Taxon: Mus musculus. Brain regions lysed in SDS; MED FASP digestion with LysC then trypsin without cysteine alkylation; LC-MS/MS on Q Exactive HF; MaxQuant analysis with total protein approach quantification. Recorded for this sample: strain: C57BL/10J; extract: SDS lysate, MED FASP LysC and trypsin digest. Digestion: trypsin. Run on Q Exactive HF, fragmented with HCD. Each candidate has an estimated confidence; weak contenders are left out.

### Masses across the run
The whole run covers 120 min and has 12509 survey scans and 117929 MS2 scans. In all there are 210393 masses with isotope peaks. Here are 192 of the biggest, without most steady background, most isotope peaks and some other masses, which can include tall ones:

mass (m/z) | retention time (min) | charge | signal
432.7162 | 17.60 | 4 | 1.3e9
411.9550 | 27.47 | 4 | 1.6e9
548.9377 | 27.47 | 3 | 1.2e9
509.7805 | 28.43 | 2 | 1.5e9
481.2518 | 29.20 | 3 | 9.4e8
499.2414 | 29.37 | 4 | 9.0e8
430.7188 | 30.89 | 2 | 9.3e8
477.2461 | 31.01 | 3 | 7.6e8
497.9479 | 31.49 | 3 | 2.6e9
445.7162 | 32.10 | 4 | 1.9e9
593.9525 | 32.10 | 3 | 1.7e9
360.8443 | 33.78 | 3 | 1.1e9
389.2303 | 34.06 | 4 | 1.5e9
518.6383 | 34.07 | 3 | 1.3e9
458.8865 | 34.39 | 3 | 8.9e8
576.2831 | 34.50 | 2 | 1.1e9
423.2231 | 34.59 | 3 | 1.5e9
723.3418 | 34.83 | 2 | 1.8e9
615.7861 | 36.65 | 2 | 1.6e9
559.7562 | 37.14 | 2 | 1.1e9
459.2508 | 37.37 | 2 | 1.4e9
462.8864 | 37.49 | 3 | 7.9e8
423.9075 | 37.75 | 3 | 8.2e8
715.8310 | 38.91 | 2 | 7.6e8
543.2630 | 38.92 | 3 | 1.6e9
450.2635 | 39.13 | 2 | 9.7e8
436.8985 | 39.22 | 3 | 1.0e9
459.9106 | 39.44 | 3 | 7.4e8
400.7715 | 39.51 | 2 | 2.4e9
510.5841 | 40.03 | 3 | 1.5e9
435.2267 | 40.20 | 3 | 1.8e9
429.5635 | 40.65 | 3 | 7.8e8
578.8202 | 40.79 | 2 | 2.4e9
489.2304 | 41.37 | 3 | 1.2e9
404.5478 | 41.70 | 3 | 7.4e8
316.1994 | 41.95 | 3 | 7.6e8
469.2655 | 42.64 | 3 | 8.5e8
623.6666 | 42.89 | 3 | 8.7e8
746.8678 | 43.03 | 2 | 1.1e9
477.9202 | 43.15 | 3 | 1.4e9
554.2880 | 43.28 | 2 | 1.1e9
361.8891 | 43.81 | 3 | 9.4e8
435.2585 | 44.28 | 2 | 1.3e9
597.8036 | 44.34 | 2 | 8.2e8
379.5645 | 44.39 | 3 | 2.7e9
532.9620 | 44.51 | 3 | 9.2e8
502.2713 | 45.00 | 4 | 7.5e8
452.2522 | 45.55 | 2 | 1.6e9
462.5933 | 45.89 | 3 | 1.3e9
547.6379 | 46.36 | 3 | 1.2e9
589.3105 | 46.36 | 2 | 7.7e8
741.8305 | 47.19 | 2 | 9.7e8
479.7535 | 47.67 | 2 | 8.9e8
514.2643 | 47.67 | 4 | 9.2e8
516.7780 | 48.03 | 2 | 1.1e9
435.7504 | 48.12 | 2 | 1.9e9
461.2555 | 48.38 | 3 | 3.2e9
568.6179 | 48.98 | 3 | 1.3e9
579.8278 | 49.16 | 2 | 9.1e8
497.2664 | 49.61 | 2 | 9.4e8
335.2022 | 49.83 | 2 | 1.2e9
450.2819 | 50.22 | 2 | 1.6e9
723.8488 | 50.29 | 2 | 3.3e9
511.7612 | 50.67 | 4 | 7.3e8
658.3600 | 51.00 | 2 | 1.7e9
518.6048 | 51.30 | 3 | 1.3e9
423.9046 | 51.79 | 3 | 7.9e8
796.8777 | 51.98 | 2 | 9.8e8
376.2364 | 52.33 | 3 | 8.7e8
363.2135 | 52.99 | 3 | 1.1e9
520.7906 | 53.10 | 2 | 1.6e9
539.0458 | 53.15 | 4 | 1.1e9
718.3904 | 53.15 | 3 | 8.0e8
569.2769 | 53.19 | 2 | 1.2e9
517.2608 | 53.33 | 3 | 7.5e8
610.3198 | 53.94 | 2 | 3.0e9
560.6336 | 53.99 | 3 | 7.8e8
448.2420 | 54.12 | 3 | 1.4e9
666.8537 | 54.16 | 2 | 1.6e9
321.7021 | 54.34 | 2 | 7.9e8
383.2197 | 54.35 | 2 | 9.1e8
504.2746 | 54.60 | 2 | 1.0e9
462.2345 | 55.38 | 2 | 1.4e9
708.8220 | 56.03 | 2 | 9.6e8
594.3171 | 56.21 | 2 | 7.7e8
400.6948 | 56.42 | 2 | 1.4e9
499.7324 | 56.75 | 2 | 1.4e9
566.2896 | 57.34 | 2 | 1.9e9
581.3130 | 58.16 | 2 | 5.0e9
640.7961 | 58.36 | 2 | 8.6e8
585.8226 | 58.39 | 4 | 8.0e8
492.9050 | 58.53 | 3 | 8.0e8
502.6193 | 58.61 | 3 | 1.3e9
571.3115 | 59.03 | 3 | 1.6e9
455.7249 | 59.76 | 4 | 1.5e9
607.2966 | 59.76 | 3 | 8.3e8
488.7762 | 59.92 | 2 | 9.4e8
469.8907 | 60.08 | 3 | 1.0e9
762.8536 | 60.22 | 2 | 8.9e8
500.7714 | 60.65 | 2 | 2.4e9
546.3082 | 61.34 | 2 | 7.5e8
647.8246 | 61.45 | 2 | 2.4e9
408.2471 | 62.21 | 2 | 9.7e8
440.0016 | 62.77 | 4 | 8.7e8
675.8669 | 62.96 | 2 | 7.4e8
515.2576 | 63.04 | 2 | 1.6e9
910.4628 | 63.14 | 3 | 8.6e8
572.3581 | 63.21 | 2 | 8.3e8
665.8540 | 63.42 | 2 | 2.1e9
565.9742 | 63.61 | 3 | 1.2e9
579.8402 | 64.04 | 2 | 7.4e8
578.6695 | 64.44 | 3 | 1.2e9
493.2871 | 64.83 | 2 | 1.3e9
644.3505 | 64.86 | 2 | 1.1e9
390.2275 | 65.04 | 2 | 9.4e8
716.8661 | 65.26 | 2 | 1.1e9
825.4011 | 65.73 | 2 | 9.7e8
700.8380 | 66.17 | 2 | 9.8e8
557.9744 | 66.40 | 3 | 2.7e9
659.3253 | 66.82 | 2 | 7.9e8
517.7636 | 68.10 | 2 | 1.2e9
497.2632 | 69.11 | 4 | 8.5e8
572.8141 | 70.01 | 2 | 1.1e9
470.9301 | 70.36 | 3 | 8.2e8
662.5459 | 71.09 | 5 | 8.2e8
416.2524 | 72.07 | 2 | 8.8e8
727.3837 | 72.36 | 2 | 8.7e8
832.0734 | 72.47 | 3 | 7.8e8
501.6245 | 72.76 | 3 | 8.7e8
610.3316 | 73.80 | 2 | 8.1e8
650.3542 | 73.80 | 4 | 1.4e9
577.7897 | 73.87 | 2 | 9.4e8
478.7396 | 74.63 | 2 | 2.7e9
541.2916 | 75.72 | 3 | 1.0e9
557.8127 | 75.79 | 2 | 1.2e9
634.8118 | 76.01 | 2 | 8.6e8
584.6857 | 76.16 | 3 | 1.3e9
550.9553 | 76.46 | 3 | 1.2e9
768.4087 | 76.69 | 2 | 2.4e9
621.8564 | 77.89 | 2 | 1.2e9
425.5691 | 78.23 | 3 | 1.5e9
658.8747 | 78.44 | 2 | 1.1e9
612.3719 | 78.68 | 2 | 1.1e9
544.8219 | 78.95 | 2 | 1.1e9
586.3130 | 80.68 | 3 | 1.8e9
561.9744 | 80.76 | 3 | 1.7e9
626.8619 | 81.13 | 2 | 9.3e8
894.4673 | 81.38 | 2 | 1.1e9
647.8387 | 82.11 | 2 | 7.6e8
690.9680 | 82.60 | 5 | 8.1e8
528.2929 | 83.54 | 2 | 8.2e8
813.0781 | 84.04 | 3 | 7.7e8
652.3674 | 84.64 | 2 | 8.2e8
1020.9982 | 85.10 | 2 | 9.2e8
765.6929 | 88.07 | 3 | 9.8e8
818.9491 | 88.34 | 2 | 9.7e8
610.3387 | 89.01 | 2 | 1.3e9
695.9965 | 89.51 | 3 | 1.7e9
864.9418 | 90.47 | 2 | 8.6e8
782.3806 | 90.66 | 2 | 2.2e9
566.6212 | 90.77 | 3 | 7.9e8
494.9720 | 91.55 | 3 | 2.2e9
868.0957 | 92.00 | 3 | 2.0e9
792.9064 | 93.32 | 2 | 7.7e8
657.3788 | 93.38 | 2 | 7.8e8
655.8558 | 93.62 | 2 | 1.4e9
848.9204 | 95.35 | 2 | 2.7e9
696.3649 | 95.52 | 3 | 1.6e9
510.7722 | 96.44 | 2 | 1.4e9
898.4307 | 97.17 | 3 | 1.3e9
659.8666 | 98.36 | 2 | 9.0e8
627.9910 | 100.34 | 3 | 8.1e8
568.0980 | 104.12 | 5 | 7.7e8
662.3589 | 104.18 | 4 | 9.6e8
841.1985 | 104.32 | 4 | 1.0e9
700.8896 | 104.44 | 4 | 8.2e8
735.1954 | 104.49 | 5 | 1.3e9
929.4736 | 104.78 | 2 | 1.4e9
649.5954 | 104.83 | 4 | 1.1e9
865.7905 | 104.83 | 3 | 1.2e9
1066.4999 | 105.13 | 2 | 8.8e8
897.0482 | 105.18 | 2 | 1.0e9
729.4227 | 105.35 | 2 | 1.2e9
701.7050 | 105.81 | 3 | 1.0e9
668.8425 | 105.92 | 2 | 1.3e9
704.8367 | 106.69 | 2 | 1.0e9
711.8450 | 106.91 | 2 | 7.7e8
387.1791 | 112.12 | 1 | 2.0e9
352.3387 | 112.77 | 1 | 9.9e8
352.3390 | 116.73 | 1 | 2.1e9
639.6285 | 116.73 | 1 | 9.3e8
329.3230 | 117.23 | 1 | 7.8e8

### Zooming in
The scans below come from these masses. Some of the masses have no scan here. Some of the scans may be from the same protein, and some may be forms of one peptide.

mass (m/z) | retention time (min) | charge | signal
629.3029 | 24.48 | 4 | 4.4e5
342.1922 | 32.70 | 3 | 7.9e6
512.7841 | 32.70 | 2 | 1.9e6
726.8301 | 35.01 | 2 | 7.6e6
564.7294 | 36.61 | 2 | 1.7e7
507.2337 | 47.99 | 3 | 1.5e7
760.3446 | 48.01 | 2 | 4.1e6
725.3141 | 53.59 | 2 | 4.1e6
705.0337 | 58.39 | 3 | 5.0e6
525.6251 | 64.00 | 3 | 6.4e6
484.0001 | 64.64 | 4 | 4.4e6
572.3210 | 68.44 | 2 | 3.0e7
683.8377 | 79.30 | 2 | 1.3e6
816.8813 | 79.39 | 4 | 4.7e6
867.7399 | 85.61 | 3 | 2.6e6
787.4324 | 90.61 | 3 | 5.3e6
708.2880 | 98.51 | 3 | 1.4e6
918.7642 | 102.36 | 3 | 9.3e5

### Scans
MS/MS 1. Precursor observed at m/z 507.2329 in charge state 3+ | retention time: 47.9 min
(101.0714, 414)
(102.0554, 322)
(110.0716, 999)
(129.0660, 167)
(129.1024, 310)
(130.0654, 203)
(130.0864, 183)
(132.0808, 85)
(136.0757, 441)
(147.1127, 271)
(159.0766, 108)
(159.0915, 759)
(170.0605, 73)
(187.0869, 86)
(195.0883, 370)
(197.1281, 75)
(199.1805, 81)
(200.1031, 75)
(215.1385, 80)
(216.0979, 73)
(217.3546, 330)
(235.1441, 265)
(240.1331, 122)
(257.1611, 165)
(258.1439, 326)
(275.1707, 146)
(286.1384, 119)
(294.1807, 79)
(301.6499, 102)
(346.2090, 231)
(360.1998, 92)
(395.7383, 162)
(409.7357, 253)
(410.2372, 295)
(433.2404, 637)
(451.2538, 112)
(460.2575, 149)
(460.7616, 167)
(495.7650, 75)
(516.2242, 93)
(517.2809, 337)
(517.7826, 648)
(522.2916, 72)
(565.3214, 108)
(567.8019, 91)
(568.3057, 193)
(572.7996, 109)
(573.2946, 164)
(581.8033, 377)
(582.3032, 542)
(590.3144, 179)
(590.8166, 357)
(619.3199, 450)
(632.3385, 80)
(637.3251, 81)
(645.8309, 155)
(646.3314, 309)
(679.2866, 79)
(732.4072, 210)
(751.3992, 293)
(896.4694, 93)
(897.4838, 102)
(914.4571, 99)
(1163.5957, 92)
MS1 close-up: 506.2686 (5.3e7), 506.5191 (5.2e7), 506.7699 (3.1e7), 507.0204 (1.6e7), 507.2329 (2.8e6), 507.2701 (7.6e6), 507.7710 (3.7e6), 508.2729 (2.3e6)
Identified fragments:
  147.11 y1
  516.22 y4
  679.29 y5
  286.14 b3
  129.10 y1-H2O
  130.09 y1-NH3
  258.14 a3
  102.06 imm. E
  110.07 imm. H
  136.08 imm. Y
Best candidate: GDLLEGANAYHCEK
ID confidence: 90%
Runners-up: none found
From: Ubiquitin carboxyl-terminal hydrolase 9X (Usp9x, P70398) (or a close relative)
Probable second peptide in the scan: HGTLRPGVTNEQLWSAQK [z=4] - b2 195.09, y2 275.17, y3 346.21, y4 433.24, b5 565.32, y5 619.32, y6 732.41

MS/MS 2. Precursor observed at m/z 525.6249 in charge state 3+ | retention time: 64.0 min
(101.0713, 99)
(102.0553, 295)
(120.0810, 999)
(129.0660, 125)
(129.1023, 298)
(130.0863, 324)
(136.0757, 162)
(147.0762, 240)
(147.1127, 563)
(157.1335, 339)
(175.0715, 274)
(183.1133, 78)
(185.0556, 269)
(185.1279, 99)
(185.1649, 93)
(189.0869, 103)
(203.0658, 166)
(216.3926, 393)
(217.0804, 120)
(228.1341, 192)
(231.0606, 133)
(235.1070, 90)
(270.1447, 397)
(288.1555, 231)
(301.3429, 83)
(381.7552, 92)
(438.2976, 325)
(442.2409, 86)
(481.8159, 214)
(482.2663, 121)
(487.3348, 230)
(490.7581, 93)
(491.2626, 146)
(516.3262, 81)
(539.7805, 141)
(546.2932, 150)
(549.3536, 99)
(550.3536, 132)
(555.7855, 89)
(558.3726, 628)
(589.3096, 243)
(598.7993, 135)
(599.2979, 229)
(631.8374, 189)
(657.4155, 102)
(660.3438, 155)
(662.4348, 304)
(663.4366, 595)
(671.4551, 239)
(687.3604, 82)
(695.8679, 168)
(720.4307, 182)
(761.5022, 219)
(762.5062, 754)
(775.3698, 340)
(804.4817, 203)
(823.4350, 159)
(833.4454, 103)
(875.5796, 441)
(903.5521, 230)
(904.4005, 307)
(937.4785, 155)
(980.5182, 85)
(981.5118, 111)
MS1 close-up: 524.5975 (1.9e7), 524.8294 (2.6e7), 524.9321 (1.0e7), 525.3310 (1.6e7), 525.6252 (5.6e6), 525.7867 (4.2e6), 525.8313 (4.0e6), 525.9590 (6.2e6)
Identified fragments:
  147.11 y1
  487.33 y4
  558.37 y5
  671.46 y6
  442.24 b4
  589.31 b5
  660.34 b6
  775.37 b7
  129.10 y1-H2O
  130.09 y1-NH3
  102.06 imm. E
  120.08 imm. F
Best candidate: RPTSFADELAARIK
ID confidence: 99%
Runners-up: none found
From: WASH complex subunit 2 (Washc2, Q6PGL7)

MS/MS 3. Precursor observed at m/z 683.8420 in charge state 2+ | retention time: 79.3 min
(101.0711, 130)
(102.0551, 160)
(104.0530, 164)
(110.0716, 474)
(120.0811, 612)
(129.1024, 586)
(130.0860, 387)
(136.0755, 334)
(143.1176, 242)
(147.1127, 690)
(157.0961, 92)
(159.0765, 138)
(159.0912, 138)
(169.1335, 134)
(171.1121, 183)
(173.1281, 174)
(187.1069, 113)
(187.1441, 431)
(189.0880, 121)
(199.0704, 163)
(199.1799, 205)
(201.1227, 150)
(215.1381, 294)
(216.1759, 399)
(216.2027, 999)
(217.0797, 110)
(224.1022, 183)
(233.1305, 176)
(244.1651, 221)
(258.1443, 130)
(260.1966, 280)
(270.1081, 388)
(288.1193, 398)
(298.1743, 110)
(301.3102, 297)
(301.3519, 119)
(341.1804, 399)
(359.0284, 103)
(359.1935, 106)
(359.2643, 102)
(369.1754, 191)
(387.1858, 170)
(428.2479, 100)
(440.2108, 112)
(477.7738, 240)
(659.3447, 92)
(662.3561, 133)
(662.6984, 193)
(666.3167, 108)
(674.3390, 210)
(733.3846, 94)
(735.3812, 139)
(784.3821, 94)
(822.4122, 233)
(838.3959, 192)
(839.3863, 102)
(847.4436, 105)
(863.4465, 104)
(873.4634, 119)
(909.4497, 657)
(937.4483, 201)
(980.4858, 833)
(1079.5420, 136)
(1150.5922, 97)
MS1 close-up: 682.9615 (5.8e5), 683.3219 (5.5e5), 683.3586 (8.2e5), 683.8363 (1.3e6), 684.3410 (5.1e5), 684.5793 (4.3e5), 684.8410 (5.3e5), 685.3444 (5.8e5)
Identified fragments:
  147.11 y1
  260.20 y2
  359.26 y3
  735.38 y6
  822.41 y7
  909.45 y8
  980.49 y9
  1079.54 y10
  1150.59 y11
  217.08 b2
  288.12 b3
  387.19 b4
  129.10 y1-H2O
  130.09 y1-NH3
  359.19 y6-H2O^2
  199.07 b2-H2O
  270.11 b3-H2O
  369.18 b4-H2O
  440.21 b5-H2O
  102.06 a1
  189.09 a2
  258.14 SAV internal
  159.09 imm. W
Best candidate: ESAVASSCWSVLK
ID confidence: 90%
Runners-up: none found
From: Mitoguardin 1 (Miga1, Q4QQM5)

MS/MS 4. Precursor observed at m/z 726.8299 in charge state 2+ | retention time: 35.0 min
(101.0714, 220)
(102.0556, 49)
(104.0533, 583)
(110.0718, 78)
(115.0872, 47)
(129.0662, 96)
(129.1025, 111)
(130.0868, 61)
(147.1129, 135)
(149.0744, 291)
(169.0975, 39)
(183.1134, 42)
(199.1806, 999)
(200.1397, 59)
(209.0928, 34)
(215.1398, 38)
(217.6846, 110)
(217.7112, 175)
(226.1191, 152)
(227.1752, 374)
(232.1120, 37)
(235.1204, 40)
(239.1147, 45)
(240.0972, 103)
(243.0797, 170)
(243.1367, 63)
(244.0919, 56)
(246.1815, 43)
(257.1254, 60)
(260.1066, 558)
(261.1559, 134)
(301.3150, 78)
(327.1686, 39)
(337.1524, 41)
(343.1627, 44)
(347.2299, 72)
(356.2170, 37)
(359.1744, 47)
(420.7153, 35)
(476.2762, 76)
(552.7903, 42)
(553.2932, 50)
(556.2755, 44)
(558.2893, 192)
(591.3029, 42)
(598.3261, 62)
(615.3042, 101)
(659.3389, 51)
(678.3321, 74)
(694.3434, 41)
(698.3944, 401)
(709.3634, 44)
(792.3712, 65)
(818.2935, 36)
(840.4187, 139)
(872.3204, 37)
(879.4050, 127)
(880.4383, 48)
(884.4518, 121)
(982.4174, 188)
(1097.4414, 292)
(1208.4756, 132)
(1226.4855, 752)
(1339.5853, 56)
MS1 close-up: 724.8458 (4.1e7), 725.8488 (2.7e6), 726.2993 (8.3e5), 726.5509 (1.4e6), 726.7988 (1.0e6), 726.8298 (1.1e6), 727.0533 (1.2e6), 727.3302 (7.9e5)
Identified fragments:
  147.11 y1
  246.18 y2
  347.23 y3
  476.28 y4
  591.30 y5
  678.33 y6
  792.37 y7
  879.41 y8
  982.42 y9
  1097.44 y10
  1226.49 y11
  227.18 b2
  356.22 b3
  129.10 y1-H2O
  130.09 y1-NH3
  1208.48 y11-H2O
  199.18 a2
  102.06 imm. E
Best candidate: IIEDCSNSDETVK
ID confidence: 99%
Runners-up: none found
From: Ubiquitin carboxyl-terminal hydrolase 9X (Usp9x, P70398)

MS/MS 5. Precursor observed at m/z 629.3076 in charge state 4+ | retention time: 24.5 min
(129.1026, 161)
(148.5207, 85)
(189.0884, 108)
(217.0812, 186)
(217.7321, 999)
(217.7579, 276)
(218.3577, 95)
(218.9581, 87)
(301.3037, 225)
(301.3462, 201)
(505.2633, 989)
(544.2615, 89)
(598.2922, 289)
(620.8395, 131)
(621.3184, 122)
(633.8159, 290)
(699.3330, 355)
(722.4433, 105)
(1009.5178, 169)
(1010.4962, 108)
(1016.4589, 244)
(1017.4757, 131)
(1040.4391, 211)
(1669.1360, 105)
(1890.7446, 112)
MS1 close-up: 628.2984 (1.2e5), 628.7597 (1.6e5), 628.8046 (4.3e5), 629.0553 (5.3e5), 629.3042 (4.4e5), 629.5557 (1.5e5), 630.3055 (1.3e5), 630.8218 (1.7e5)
Identified fragments:
  1009.52 y10
  505.26 y10^2
  598.29 y12^2
  633.82 y13^2
  699.33 y14^2
  1016.46 b11
  129.10 y1-H2O
Best candidate: SRGSQSVEGAGVMAGEPPSHSSGGRK as its M+2 isotope
ID confidence: 60%
Runners-up: none found
From: WASH complex subunit 2 (Washc2, Q6PGL7), if the peptide is right

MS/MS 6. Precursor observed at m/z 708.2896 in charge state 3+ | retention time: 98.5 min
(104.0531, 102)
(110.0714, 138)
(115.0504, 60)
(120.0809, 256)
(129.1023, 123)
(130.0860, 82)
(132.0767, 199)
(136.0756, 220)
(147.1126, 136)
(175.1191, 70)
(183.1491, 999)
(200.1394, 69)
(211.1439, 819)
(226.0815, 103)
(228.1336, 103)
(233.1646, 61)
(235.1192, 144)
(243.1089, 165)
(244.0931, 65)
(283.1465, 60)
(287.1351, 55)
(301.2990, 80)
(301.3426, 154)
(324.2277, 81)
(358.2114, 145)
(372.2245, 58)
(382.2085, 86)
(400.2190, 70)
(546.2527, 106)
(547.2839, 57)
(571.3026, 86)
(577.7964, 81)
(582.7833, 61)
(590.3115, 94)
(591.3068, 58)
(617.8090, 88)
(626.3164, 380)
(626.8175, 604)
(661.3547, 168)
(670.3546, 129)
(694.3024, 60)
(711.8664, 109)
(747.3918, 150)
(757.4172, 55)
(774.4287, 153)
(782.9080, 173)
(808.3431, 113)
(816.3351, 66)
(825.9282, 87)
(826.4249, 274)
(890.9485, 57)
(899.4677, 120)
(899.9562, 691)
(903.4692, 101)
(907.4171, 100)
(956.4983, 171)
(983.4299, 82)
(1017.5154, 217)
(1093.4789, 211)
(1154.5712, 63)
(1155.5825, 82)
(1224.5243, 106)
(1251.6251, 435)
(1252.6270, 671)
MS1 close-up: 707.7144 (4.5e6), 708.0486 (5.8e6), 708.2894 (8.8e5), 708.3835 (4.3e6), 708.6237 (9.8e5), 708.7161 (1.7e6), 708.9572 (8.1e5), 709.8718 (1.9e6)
Identified fragments:
  147.11 y1
  546.25 y4
  808.34 y6
  907.42 y7
  1093.48 y9
  1224.52 y10
  694.30 y11^2
  243.11 b2
  129.10 y1-H2O
  130.09 y1-NH3
  226.08 b2-NH3
  104.05 imm. M
  110.07 imm. H
  120.08 imm. F
  136.08 imm. Y
Best candidate: NQCFGGEYMGEVFDHMMK
ID confidence: 90%
Runners-up: none found
From: Ubiquitin carboxyl-terminal hydrolase 9X (Usp9x, P70398) (or a close relative)
Probable second peptide in the scan: IPIFSAAGLPHNEIAAQICR [z=3] - y1 175.12, b2 211.14, b3 324.23, y5 590.31, y7 774.43, y8 903.47, y9 1017.52, y10 1154.57, y11 1251.63

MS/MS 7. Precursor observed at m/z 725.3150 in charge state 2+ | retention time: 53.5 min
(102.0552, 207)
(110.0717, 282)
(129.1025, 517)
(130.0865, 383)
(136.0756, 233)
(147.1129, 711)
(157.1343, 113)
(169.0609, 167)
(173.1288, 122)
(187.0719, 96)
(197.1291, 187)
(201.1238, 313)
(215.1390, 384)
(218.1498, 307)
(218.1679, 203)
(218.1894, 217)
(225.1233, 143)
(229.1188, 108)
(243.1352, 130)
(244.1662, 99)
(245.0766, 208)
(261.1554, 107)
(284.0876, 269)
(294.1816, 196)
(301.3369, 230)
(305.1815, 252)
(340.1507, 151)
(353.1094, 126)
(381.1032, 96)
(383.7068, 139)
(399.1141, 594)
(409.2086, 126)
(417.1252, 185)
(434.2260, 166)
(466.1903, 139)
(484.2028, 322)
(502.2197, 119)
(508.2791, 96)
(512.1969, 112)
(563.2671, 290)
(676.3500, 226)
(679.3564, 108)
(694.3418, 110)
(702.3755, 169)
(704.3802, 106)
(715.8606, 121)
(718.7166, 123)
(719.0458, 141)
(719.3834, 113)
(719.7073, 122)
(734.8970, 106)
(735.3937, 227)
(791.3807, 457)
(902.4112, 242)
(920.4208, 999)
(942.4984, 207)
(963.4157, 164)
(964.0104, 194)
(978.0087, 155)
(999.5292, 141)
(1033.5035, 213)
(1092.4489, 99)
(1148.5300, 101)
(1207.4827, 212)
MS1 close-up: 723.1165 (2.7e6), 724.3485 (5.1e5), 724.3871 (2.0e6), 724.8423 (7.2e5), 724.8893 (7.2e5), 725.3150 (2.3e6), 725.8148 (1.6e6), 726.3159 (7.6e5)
Identified fragments:
  147.11 y1
  218.15 y2
  305.18 y3
  434.23 y4
  563.27 y5
  676.35 y6
  791.38 y7
  920.42 y8
  1033.50 y9
  1148.53 y10
  187.07 b2
  417.13 b4
  129.10 y1-H2O
  130.09 y1-NH3
  201.12 y2-NH3
  902.41 y8-H2O
  169.06 b2-H2O
  284.09 b3-H2O
  399.11 b4-H2O
  512.20 b5-H2O
  102.06 a1
  215.14 IE-CO internal
  225.12 IE-H2O internal
  229.12 DI internal
  243.14 IE internal
  245.08 ED internal
Best candidate: EGDDIEDIEESAK
ID confidence: 99%
Runners-up: none found
From: WASH complex subunit 2 (Washc2, Q6PGL7)

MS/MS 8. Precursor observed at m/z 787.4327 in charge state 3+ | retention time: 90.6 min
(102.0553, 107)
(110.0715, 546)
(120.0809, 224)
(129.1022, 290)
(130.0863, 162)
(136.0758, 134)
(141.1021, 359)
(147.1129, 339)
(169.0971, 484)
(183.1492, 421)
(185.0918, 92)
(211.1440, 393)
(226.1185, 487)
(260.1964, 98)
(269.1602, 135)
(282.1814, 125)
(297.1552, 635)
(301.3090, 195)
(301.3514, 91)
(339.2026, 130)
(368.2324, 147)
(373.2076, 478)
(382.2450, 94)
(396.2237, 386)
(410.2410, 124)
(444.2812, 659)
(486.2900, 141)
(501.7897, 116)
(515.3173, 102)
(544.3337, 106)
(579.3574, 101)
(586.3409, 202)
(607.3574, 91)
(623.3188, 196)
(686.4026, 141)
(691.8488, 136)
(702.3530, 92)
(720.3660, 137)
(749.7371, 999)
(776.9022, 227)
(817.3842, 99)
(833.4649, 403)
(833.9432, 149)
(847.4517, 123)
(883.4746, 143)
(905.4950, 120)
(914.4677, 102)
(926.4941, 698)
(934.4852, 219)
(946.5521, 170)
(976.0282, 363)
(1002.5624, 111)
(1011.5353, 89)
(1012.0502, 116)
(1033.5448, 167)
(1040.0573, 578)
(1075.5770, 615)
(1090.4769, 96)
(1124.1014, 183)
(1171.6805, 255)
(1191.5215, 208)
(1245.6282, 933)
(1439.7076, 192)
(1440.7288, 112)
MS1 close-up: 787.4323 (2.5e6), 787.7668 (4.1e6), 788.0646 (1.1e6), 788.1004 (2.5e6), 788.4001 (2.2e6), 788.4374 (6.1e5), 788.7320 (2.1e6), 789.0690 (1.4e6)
Identified fragments:
  147.11 y1
  260.20 y2
  444.28 y4
  515.32 y5
  847.45 y9
  934.49 y10
  1033.54 y11
  1245.63 y13
  623.32 y13^2
  691.85 y14^2
  1439.71 y15
  720.37 y15^2
  776.90 y16^2
  926.49 y19^2
  976.03 y20^2
  1040.06 y22^2
  1075.58 y23^2
  1124.10 y24^2
  749.74 y24^3
  211.14 b2
  282.18 b3
  339.20 b4
  410.24 b5
  129.10 y1-H2O
  130.09 y1-NH3
  183.15 a2
  382.25 a5
  141.10 PA-CO internal
  169.10 PA internal
  185.09 PS internal
  226.12 PAG internal
  297.16 PAGA internal
  396.22 PAGAV internal
  110.07 imm. H
Best candidate: IPAGAVSVLLGHPDVSGSTSAPSLK
ID confidence: 99%
Runners-up: none found
From: WASH complex subunit 2 (Washc2, Q6PGL7)
Probable second peptide in the scan: KIEEAMDGSETPQLFTVLPEK [z=3] - y3 373.21, y4 486.29, b6 702.35, b10 1090.48, b11 1191.52

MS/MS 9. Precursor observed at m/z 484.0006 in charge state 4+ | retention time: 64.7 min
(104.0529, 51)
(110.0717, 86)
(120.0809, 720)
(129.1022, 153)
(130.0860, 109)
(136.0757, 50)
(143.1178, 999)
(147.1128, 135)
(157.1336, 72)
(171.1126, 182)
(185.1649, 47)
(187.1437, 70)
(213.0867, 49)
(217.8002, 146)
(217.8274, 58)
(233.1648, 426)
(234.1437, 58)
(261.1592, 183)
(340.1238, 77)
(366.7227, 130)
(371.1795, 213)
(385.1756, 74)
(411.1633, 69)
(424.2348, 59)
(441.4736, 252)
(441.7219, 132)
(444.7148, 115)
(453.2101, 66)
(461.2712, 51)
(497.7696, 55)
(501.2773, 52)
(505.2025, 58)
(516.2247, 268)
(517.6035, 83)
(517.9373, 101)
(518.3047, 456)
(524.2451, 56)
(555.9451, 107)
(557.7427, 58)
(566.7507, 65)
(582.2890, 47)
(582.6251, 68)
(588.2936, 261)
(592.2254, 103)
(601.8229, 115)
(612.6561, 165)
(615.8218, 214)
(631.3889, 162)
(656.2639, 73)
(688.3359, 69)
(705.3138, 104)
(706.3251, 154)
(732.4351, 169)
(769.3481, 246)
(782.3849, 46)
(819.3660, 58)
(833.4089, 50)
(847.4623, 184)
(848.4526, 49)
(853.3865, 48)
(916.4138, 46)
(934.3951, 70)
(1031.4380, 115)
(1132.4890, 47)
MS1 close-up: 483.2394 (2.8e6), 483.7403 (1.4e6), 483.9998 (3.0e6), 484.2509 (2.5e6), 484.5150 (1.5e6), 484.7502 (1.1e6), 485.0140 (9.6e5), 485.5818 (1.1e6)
Identified fragments:
  147.11 y1
  234.14 y2
  518.30 y4
  631.39 y5
  732.44 y6
  366.72 y6^2
  847.46 y7
  424.23 y7^2
  497.77 y8^2
  517.60 y13^3
  833.41 y14^2
  555.95 y14^3
  588.29 y15^3
  441.47 y15^4
  171.11 b2
  769.35 b7
  385.18 b7^2
  129.10 y1-H2O
  130.09 y1-NH3
  501.28 y4-NH3
  143.12 a2
  213.09 PD internal
  233.16 LF-CO internal
  261.16 LF internal
  656.26 PDDRDG internal
  120.08 imm. F
  441.72 y15^4 iso1
  517.94 y13^3 iso1
Best candidate: GIPDDRDGLFDTIQRSK
ID confidence: 99%
Runners-up: none found
From: Ubiquitin carboxyl-terminal hydrolase 9X (Usp9x, P70398)

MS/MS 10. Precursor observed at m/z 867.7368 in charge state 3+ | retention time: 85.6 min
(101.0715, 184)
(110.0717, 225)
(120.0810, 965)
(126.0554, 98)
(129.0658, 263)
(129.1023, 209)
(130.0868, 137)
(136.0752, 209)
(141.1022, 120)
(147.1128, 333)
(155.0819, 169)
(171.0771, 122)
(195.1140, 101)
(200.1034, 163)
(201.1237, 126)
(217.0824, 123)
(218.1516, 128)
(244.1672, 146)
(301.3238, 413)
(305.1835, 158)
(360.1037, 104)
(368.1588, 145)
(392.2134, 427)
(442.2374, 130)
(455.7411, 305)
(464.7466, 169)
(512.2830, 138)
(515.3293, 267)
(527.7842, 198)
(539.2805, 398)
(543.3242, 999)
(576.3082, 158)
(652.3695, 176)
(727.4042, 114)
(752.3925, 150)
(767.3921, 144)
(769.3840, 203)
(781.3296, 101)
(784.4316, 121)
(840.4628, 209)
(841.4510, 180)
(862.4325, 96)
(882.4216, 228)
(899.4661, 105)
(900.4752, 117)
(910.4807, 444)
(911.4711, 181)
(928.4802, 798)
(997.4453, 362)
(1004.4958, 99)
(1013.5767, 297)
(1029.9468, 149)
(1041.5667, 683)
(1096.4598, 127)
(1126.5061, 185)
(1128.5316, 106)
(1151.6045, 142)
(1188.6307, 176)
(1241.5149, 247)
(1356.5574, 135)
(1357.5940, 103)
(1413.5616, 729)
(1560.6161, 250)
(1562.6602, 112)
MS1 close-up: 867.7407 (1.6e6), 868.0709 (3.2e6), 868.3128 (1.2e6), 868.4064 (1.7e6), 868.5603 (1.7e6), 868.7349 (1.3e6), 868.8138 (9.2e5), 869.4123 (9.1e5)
Identified fragments:
  147.11 y1
  218.15 y2
  305.18 y3
  392.21 y4
  539.28 y5
  652.37 y6
  767.39 y7
  882.42 y8
  997.45 y9
  1126.51 y10
  1241.51 y11
  1356.56 y12
  1413.56 y13
  1560.62 y14
  1029.95 y20^2
  543.32 b5
  727.40 b7
  784.43 b8
  841.45 b9
  928.48 b10
  464.75 b10^2
  1041.57 b11
  1188.63 b12
  129.10 y1-H2O
  130.09 y1-NH3
  201.12 y2-NH3
  910.48 b10-H2O
  911.47 b10-NH3
  455.74 b10-H2O^2
  512.28 b11-H2O^2
  515.33 a5
  1013.58 a11
  360.10 DDE internal
  120.08 imm. F
Best candidate: IRSSVPSGGSLFGDDEDDDLFSSAK
ID confidence: 99%
Runners-up: none found
From: WASH complex subunit 2 (Washc2, Q6PGL7)

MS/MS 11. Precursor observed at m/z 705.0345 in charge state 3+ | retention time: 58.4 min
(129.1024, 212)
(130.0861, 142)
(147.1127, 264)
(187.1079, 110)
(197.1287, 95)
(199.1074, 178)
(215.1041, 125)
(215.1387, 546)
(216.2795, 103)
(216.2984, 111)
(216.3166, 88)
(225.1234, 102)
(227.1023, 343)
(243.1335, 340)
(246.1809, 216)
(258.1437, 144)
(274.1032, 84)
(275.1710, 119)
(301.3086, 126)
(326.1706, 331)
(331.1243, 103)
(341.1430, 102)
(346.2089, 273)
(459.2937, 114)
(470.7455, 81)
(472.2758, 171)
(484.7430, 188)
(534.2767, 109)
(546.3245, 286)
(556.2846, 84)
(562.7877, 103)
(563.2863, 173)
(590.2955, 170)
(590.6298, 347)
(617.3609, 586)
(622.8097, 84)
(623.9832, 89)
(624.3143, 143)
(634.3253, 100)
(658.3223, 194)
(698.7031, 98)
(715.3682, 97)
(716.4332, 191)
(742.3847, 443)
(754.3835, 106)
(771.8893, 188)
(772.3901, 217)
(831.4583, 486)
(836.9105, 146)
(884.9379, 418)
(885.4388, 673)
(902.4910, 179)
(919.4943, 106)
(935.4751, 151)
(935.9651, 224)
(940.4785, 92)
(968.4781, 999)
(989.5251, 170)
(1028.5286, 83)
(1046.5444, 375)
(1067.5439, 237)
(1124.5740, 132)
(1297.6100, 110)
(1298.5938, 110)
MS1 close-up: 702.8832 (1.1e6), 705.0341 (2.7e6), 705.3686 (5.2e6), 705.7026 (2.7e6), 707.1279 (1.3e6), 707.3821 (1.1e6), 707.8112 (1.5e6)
Identified fragments:
  147.11 y1
  275.17 y2
  346.21 y3
  459.29 y4
  546.32 y5
  617.36 y6
  716.43 y7
  831.46 y8
  902.49 y9
  989.53 y10
  1046.54 y11
  215.10 b2
  556.28 b5
  742.38 b7
  968.48 b9
  484.74 b9^2
  1067.54 b10
  534.28 b10^2
  1124.57 b11
  562.79 b11^2
  129.10 y1-H2O
  130.09 y1-NH3
  258.14 y2-NH3
  1028.53 y11-H2O
  187.11 a2
  940.48 a9
  199.11 PE-CO internal
  227.10 PE internal
  274.10 SAD internal
  326.17 PEV internal
  331.12 GSAD internal
Best candidate: VDNARVSPEVGSADVASIAQK
ID confidence: 99%
Runners-up: none found
From: WASH complex subunit 2 (Washc2, Q6PGL7)

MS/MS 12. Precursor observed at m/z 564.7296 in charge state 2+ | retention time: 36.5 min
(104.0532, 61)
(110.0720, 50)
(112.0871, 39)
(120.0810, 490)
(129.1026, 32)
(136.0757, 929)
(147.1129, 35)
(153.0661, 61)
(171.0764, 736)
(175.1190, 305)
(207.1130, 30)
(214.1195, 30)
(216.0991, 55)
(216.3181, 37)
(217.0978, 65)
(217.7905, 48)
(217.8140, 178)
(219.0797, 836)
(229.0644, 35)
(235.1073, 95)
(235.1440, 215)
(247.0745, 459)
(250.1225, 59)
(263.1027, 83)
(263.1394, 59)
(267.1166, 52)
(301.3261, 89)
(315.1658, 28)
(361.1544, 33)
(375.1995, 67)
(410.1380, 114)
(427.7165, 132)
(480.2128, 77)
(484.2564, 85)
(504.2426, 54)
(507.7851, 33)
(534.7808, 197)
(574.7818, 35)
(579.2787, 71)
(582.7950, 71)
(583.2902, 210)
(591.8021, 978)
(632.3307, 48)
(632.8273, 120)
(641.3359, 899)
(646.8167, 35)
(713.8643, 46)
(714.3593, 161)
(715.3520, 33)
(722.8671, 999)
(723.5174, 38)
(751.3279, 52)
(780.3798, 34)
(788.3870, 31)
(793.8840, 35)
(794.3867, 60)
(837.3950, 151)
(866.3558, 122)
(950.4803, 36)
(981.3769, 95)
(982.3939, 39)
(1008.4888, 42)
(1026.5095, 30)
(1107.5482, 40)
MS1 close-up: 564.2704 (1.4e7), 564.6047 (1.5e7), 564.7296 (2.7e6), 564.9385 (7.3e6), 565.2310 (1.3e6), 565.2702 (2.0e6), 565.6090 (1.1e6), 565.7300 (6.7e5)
Identified fragments:
  147.11 y1
  250.12 y2
  480.21 y4
  579.28 y5
  751.33 y7
  866.36 y8
  981.38 y9
  263.10 b2
  129.10 y1-H2O
  361.15 y3-H2O
  235.11 a2
  120.08 imm. F
Best candidate: FDDGDVTECK
ID confidence: 90%
Runners-up: none found
From: Ubiquitin carboxyl-terminal hydrolase 9X (Usp9x, P70398) (or a close relative)

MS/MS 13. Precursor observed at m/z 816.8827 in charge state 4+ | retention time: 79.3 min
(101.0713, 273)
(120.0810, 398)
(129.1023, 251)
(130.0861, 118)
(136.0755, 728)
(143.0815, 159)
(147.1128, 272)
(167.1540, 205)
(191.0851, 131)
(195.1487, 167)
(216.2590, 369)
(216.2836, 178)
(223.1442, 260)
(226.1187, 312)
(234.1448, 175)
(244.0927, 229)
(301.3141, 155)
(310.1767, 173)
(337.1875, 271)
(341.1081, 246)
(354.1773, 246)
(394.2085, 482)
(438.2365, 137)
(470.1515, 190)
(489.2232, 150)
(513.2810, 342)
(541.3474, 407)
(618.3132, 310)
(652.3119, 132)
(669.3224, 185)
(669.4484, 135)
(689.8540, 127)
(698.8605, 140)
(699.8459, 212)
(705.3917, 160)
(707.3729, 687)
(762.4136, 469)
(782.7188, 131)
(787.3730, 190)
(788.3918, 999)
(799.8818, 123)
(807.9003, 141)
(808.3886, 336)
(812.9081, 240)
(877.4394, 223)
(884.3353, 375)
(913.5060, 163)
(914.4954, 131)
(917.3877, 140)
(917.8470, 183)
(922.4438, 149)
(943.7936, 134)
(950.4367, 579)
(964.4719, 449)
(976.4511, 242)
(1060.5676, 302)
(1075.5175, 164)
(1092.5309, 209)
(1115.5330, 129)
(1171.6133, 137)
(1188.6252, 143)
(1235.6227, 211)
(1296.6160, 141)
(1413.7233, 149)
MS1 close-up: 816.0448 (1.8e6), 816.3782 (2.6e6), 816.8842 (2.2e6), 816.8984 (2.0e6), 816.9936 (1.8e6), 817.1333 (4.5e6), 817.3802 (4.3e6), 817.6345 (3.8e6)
Identified fragments:
  147.11 y1
  234.14 y2
  913.51 y8
  1060.57 y9
  1188.63 y10
  707.37 y12^2
  788.39 y20^3
  244.09 b2
  129.10 y1-H2O
  130.09 y1-NH3
  698.86 y12-NH3^2
  341.11 b3-NH3
  470.15 b4-NH3
  884.34 b8-H2O
  917.39 b16-H2O^2
  101.07 a1
  354.18 PQQ internal
  438.24 DKPP internal
  120.08 imm. F
  136.08 imm. Y
Best candidate: QDNESNVDPRDDVFGYPQQFEDKPPLSK
ID confidence: 90%
Runners-up: none found
From: Ubiquitin carboxyl-terminal hydrolase 9X (Usp9x, P70398)

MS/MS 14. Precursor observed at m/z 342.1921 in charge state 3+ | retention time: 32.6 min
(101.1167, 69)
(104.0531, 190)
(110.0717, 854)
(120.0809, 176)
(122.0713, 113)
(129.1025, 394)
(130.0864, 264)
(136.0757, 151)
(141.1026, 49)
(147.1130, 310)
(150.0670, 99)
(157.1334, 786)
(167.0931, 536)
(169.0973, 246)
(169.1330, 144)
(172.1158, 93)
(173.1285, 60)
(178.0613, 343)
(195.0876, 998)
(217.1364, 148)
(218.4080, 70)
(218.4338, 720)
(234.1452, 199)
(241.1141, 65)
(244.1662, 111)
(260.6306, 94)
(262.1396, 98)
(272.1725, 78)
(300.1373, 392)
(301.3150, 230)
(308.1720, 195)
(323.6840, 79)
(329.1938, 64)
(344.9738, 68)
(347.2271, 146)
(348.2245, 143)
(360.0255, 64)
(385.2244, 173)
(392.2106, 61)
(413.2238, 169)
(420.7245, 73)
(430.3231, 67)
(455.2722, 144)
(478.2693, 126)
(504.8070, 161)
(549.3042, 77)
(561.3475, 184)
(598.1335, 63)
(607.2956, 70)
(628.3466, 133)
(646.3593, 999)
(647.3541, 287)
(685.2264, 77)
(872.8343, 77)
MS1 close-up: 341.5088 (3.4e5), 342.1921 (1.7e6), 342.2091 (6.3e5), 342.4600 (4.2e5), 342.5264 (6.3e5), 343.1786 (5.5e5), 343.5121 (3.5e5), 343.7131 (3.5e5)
Identified fragments:
  147.11 y1
  234.15 y2
  347.23 y3
  478.27 y4
  549.30 y5
  646.36 y6
  323.68 y6^2
  392.21 y7^2
  420.72 y8^2
  129.10 y1-H2O
  130.09 y1-NH3
  628.35 y6-H2O
  157.13 a2
  300.14 PAM internal
  308.17 LGH internal
  413.22 PAML internal
  104.05 imm. M
  110.07 imm. H
Best candidate: ALGHPAMLSK
ID confidence: 99%
Runners-up: none found
From: Ubiquitin carboxyl-terminal hydrolase 9X (Usp9x, P70398)

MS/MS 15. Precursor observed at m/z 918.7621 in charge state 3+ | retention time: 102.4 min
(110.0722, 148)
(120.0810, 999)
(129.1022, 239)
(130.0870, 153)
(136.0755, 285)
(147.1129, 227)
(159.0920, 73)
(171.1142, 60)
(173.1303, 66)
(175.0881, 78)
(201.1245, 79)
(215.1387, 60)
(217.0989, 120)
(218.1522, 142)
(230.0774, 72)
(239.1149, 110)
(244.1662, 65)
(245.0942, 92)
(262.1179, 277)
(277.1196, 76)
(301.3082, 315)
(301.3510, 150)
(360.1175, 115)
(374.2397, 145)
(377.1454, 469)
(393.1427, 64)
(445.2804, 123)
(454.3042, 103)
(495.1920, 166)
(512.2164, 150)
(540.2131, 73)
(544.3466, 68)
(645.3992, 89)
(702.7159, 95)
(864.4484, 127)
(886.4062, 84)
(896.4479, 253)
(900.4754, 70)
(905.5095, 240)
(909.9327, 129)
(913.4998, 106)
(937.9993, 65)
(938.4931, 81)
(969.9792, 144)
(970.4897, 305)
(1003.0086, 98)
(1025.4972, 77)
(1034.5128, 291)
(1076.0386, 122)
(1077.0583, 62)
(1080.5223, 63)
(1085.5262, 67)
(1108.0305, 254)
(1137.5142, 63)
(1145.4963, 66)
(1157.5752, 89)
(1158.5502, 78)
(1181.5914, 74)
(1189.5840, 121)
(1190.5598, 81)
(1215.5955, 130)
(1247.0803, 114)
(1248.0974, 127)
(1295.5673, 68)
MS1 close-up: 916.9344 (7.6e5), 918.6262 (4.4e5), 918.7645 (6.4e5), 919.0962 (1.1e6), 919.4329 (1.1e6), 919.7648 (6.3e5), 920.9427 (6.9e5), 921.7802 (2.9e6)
Identified fragments:
  147.11 y1
  218.15 y2
  374.24 y4
  445.28 y5
  544.35 y6
  645.40 y7
  905.51 y9
  1181.59 y11
  896.45 y16^2
  969.98 y17^2
  1034.51 y18^2
  1108.03 y19^2
  1189.58 y20^2
  1247.08 y21^2
  262.12 b2
  377.15 b3
  540.21 b4
  129.10 y1-H2O
  130.09 y1-NH3
  201.12 y2-NH3
  864.45 y16-CH4SO^2
  1025.50 y18-H2O^2
  1076.04 y19-CH4SO^2
  1157.58 y20-CH4SO^2
  245.09 b2-NH3
  360.12 b3-NH3
  1295.57 b22-H2O^2
  512.22 a4
  171.11 VA internal
  230.08 ND internal
  277.12 FE internal
  393.14 NDY internal
  120.08 imm. F
  136.08 imm. Y
Best candidate: FNDYFEFPRELDM[Oxidation]EPYTVAGVAK
ID confidence: 99%
Runners-up: none found
From: Ubiquitin carboxyl-terminal hydrolase 9X (Usp9x, P70398)

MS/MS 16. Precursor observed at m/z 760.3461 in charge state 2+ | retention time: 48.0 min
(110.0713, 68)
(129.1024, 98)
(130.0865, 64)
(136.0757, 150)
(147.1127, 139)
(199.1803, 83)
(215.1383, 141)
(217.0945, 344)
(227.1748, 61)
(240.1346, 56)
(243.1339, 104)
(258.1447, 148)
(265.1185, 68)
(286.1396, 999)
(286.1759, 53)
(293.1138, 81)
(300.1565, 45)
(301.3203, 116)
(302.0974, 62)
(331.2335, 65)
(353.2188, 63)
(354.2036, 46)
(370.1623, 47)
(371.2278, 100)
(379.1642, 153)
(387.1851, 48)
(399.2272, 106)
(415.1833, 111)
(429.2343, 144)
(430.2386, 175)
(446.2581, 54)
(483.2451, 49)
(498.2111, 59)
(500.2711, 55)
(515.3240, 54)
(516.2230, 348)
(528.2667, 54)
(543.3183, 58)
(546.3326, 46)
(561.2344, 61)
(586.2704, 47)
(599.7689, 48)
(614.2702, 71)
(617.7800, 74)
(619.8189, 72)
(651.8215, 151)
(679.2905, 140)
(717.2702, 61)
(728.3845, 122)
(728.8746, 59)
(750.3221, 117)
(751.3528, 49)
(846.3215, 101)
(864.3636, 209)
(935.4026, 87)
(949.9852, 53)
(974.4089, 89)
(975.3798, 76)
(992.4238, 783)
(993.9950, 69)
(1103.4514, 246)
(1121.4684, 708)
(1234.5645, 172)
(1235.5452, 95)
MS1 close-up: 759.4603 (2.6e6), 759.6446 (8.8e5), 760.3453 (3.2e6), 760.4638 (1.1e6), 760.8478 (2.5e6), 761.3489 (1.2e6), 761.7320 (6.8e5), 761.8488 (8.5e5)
The same neutral mass as scan 1, in a different charge state and at about the same time. Shared peaks include scan 1's b3, y1, y4 and y5.
Identified fragments:
  147.11 y1
  379.16 y3
  516.22 y4
  679.29 y5
  750.32 y6
  864.36 y7
  935.40 y8
  992.42 y9
  1121.47 y10
  561.23 y10^2
  617.78 y11^2
  286.14 b3
  399.23 b4
  528.27 b5
  129.10 y1-H2O
  130.09 y1-NH3
  498.21 y4-H2O
  974.41 y9-H2O
  1103.45 y10-H2O
  258.14 a3
  371.23 a4
  500.27 a5
  199.18 LL-CO internal
  215.14 LE-CO internal
  227.17 LL internal
  243.13 LE internal
  300.16 LEG internal
  110.07 imm. H
  136.08 imm. Y
Best candidate: GDLLEGANAYHCEK
ID confidence: 99%
Runners-up: none found
From: Ubiquitin carboxyl-terminal hydrolase 9X (Usp9x, P70398) (or a close relative)

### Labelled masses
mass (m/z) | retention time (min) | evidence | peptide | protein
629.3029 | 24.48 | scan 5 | SRGSQSVEGAGVMAGEPPSHSSGGRK as its M+2 isotope (uncertain) | Washc2, if the peptide is right
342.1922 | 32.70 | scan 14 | ALGHPAMLSK | Usp9x
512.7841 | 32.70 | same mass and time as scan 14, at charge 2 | ALGHPAMLSK | Usp9x
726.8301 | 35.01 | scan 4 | IIEDCSNSDETVK | Usp9x
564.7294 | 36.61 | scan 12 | FDDGDVTECK | Usp9x (or a close relative)
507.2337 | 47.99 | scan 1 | GDLLEGANAYHCEK | Usp9x (or a close relative)
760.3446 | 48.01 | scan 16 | GDLLEGANAYHCEK | Usp9x (or a close relative)
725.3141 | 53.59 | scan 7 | EGDDIEDIEESAK | Washc2
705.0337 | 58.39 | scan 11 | VDNARVSPEVGSADVASIAQK | Washc2
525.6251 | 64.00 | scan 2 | RPTSFADELAARIK | Washc2
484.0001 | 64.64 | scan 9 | GIPDDRDGLFDTIQRSK | Usp9x
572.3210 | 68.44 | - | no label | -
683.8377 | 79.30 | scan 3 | ESAVASSCWSVLK | Miga1
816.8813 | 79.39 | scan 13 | QDNESNVDPRDDVFGYPQQFEDKPPLSK | Usp9x
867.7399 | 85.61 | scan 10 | IRSSVPSGGSLFGDDEDDDLFSSAK | Washc2
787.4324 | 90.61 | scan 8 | IPAGAVSVLLGHPDVSGSTSAPSLK | Washc2
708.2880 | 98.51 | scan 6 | NQCFGGEYMGEVFDHMMK | Usp9x (or a close relative)
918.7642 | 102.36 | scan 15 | FNDYFEFPRELDM[Oxidation]EPYTVAGVAK | Usp9x

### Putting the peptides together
- Scans 1, 4, 6, 9, 12, 13, 14, 15 and 16: 8 peptides of Ubiquitin carboxyl-terminal hydrolase 9X (Usp9x, P70398). These scans cover residues 1605-1632, 1703-1712, 1760-1773, 1812-1834, 1900-1909, 1918-1935, 2289-2301 and 2361-2377 of its 2559 residues. 3 of the peptides could also come from a close relative.
- Scans 2, 7, 8, 10 and 11: 5 peptides of WASH complex subunit 2 (Washc2, Q6PGL7). These scans cover residues 266-278, 281-294, 395-419, 741-761 and 864-888 of its 1334 residues. Scan 5 may belong here too.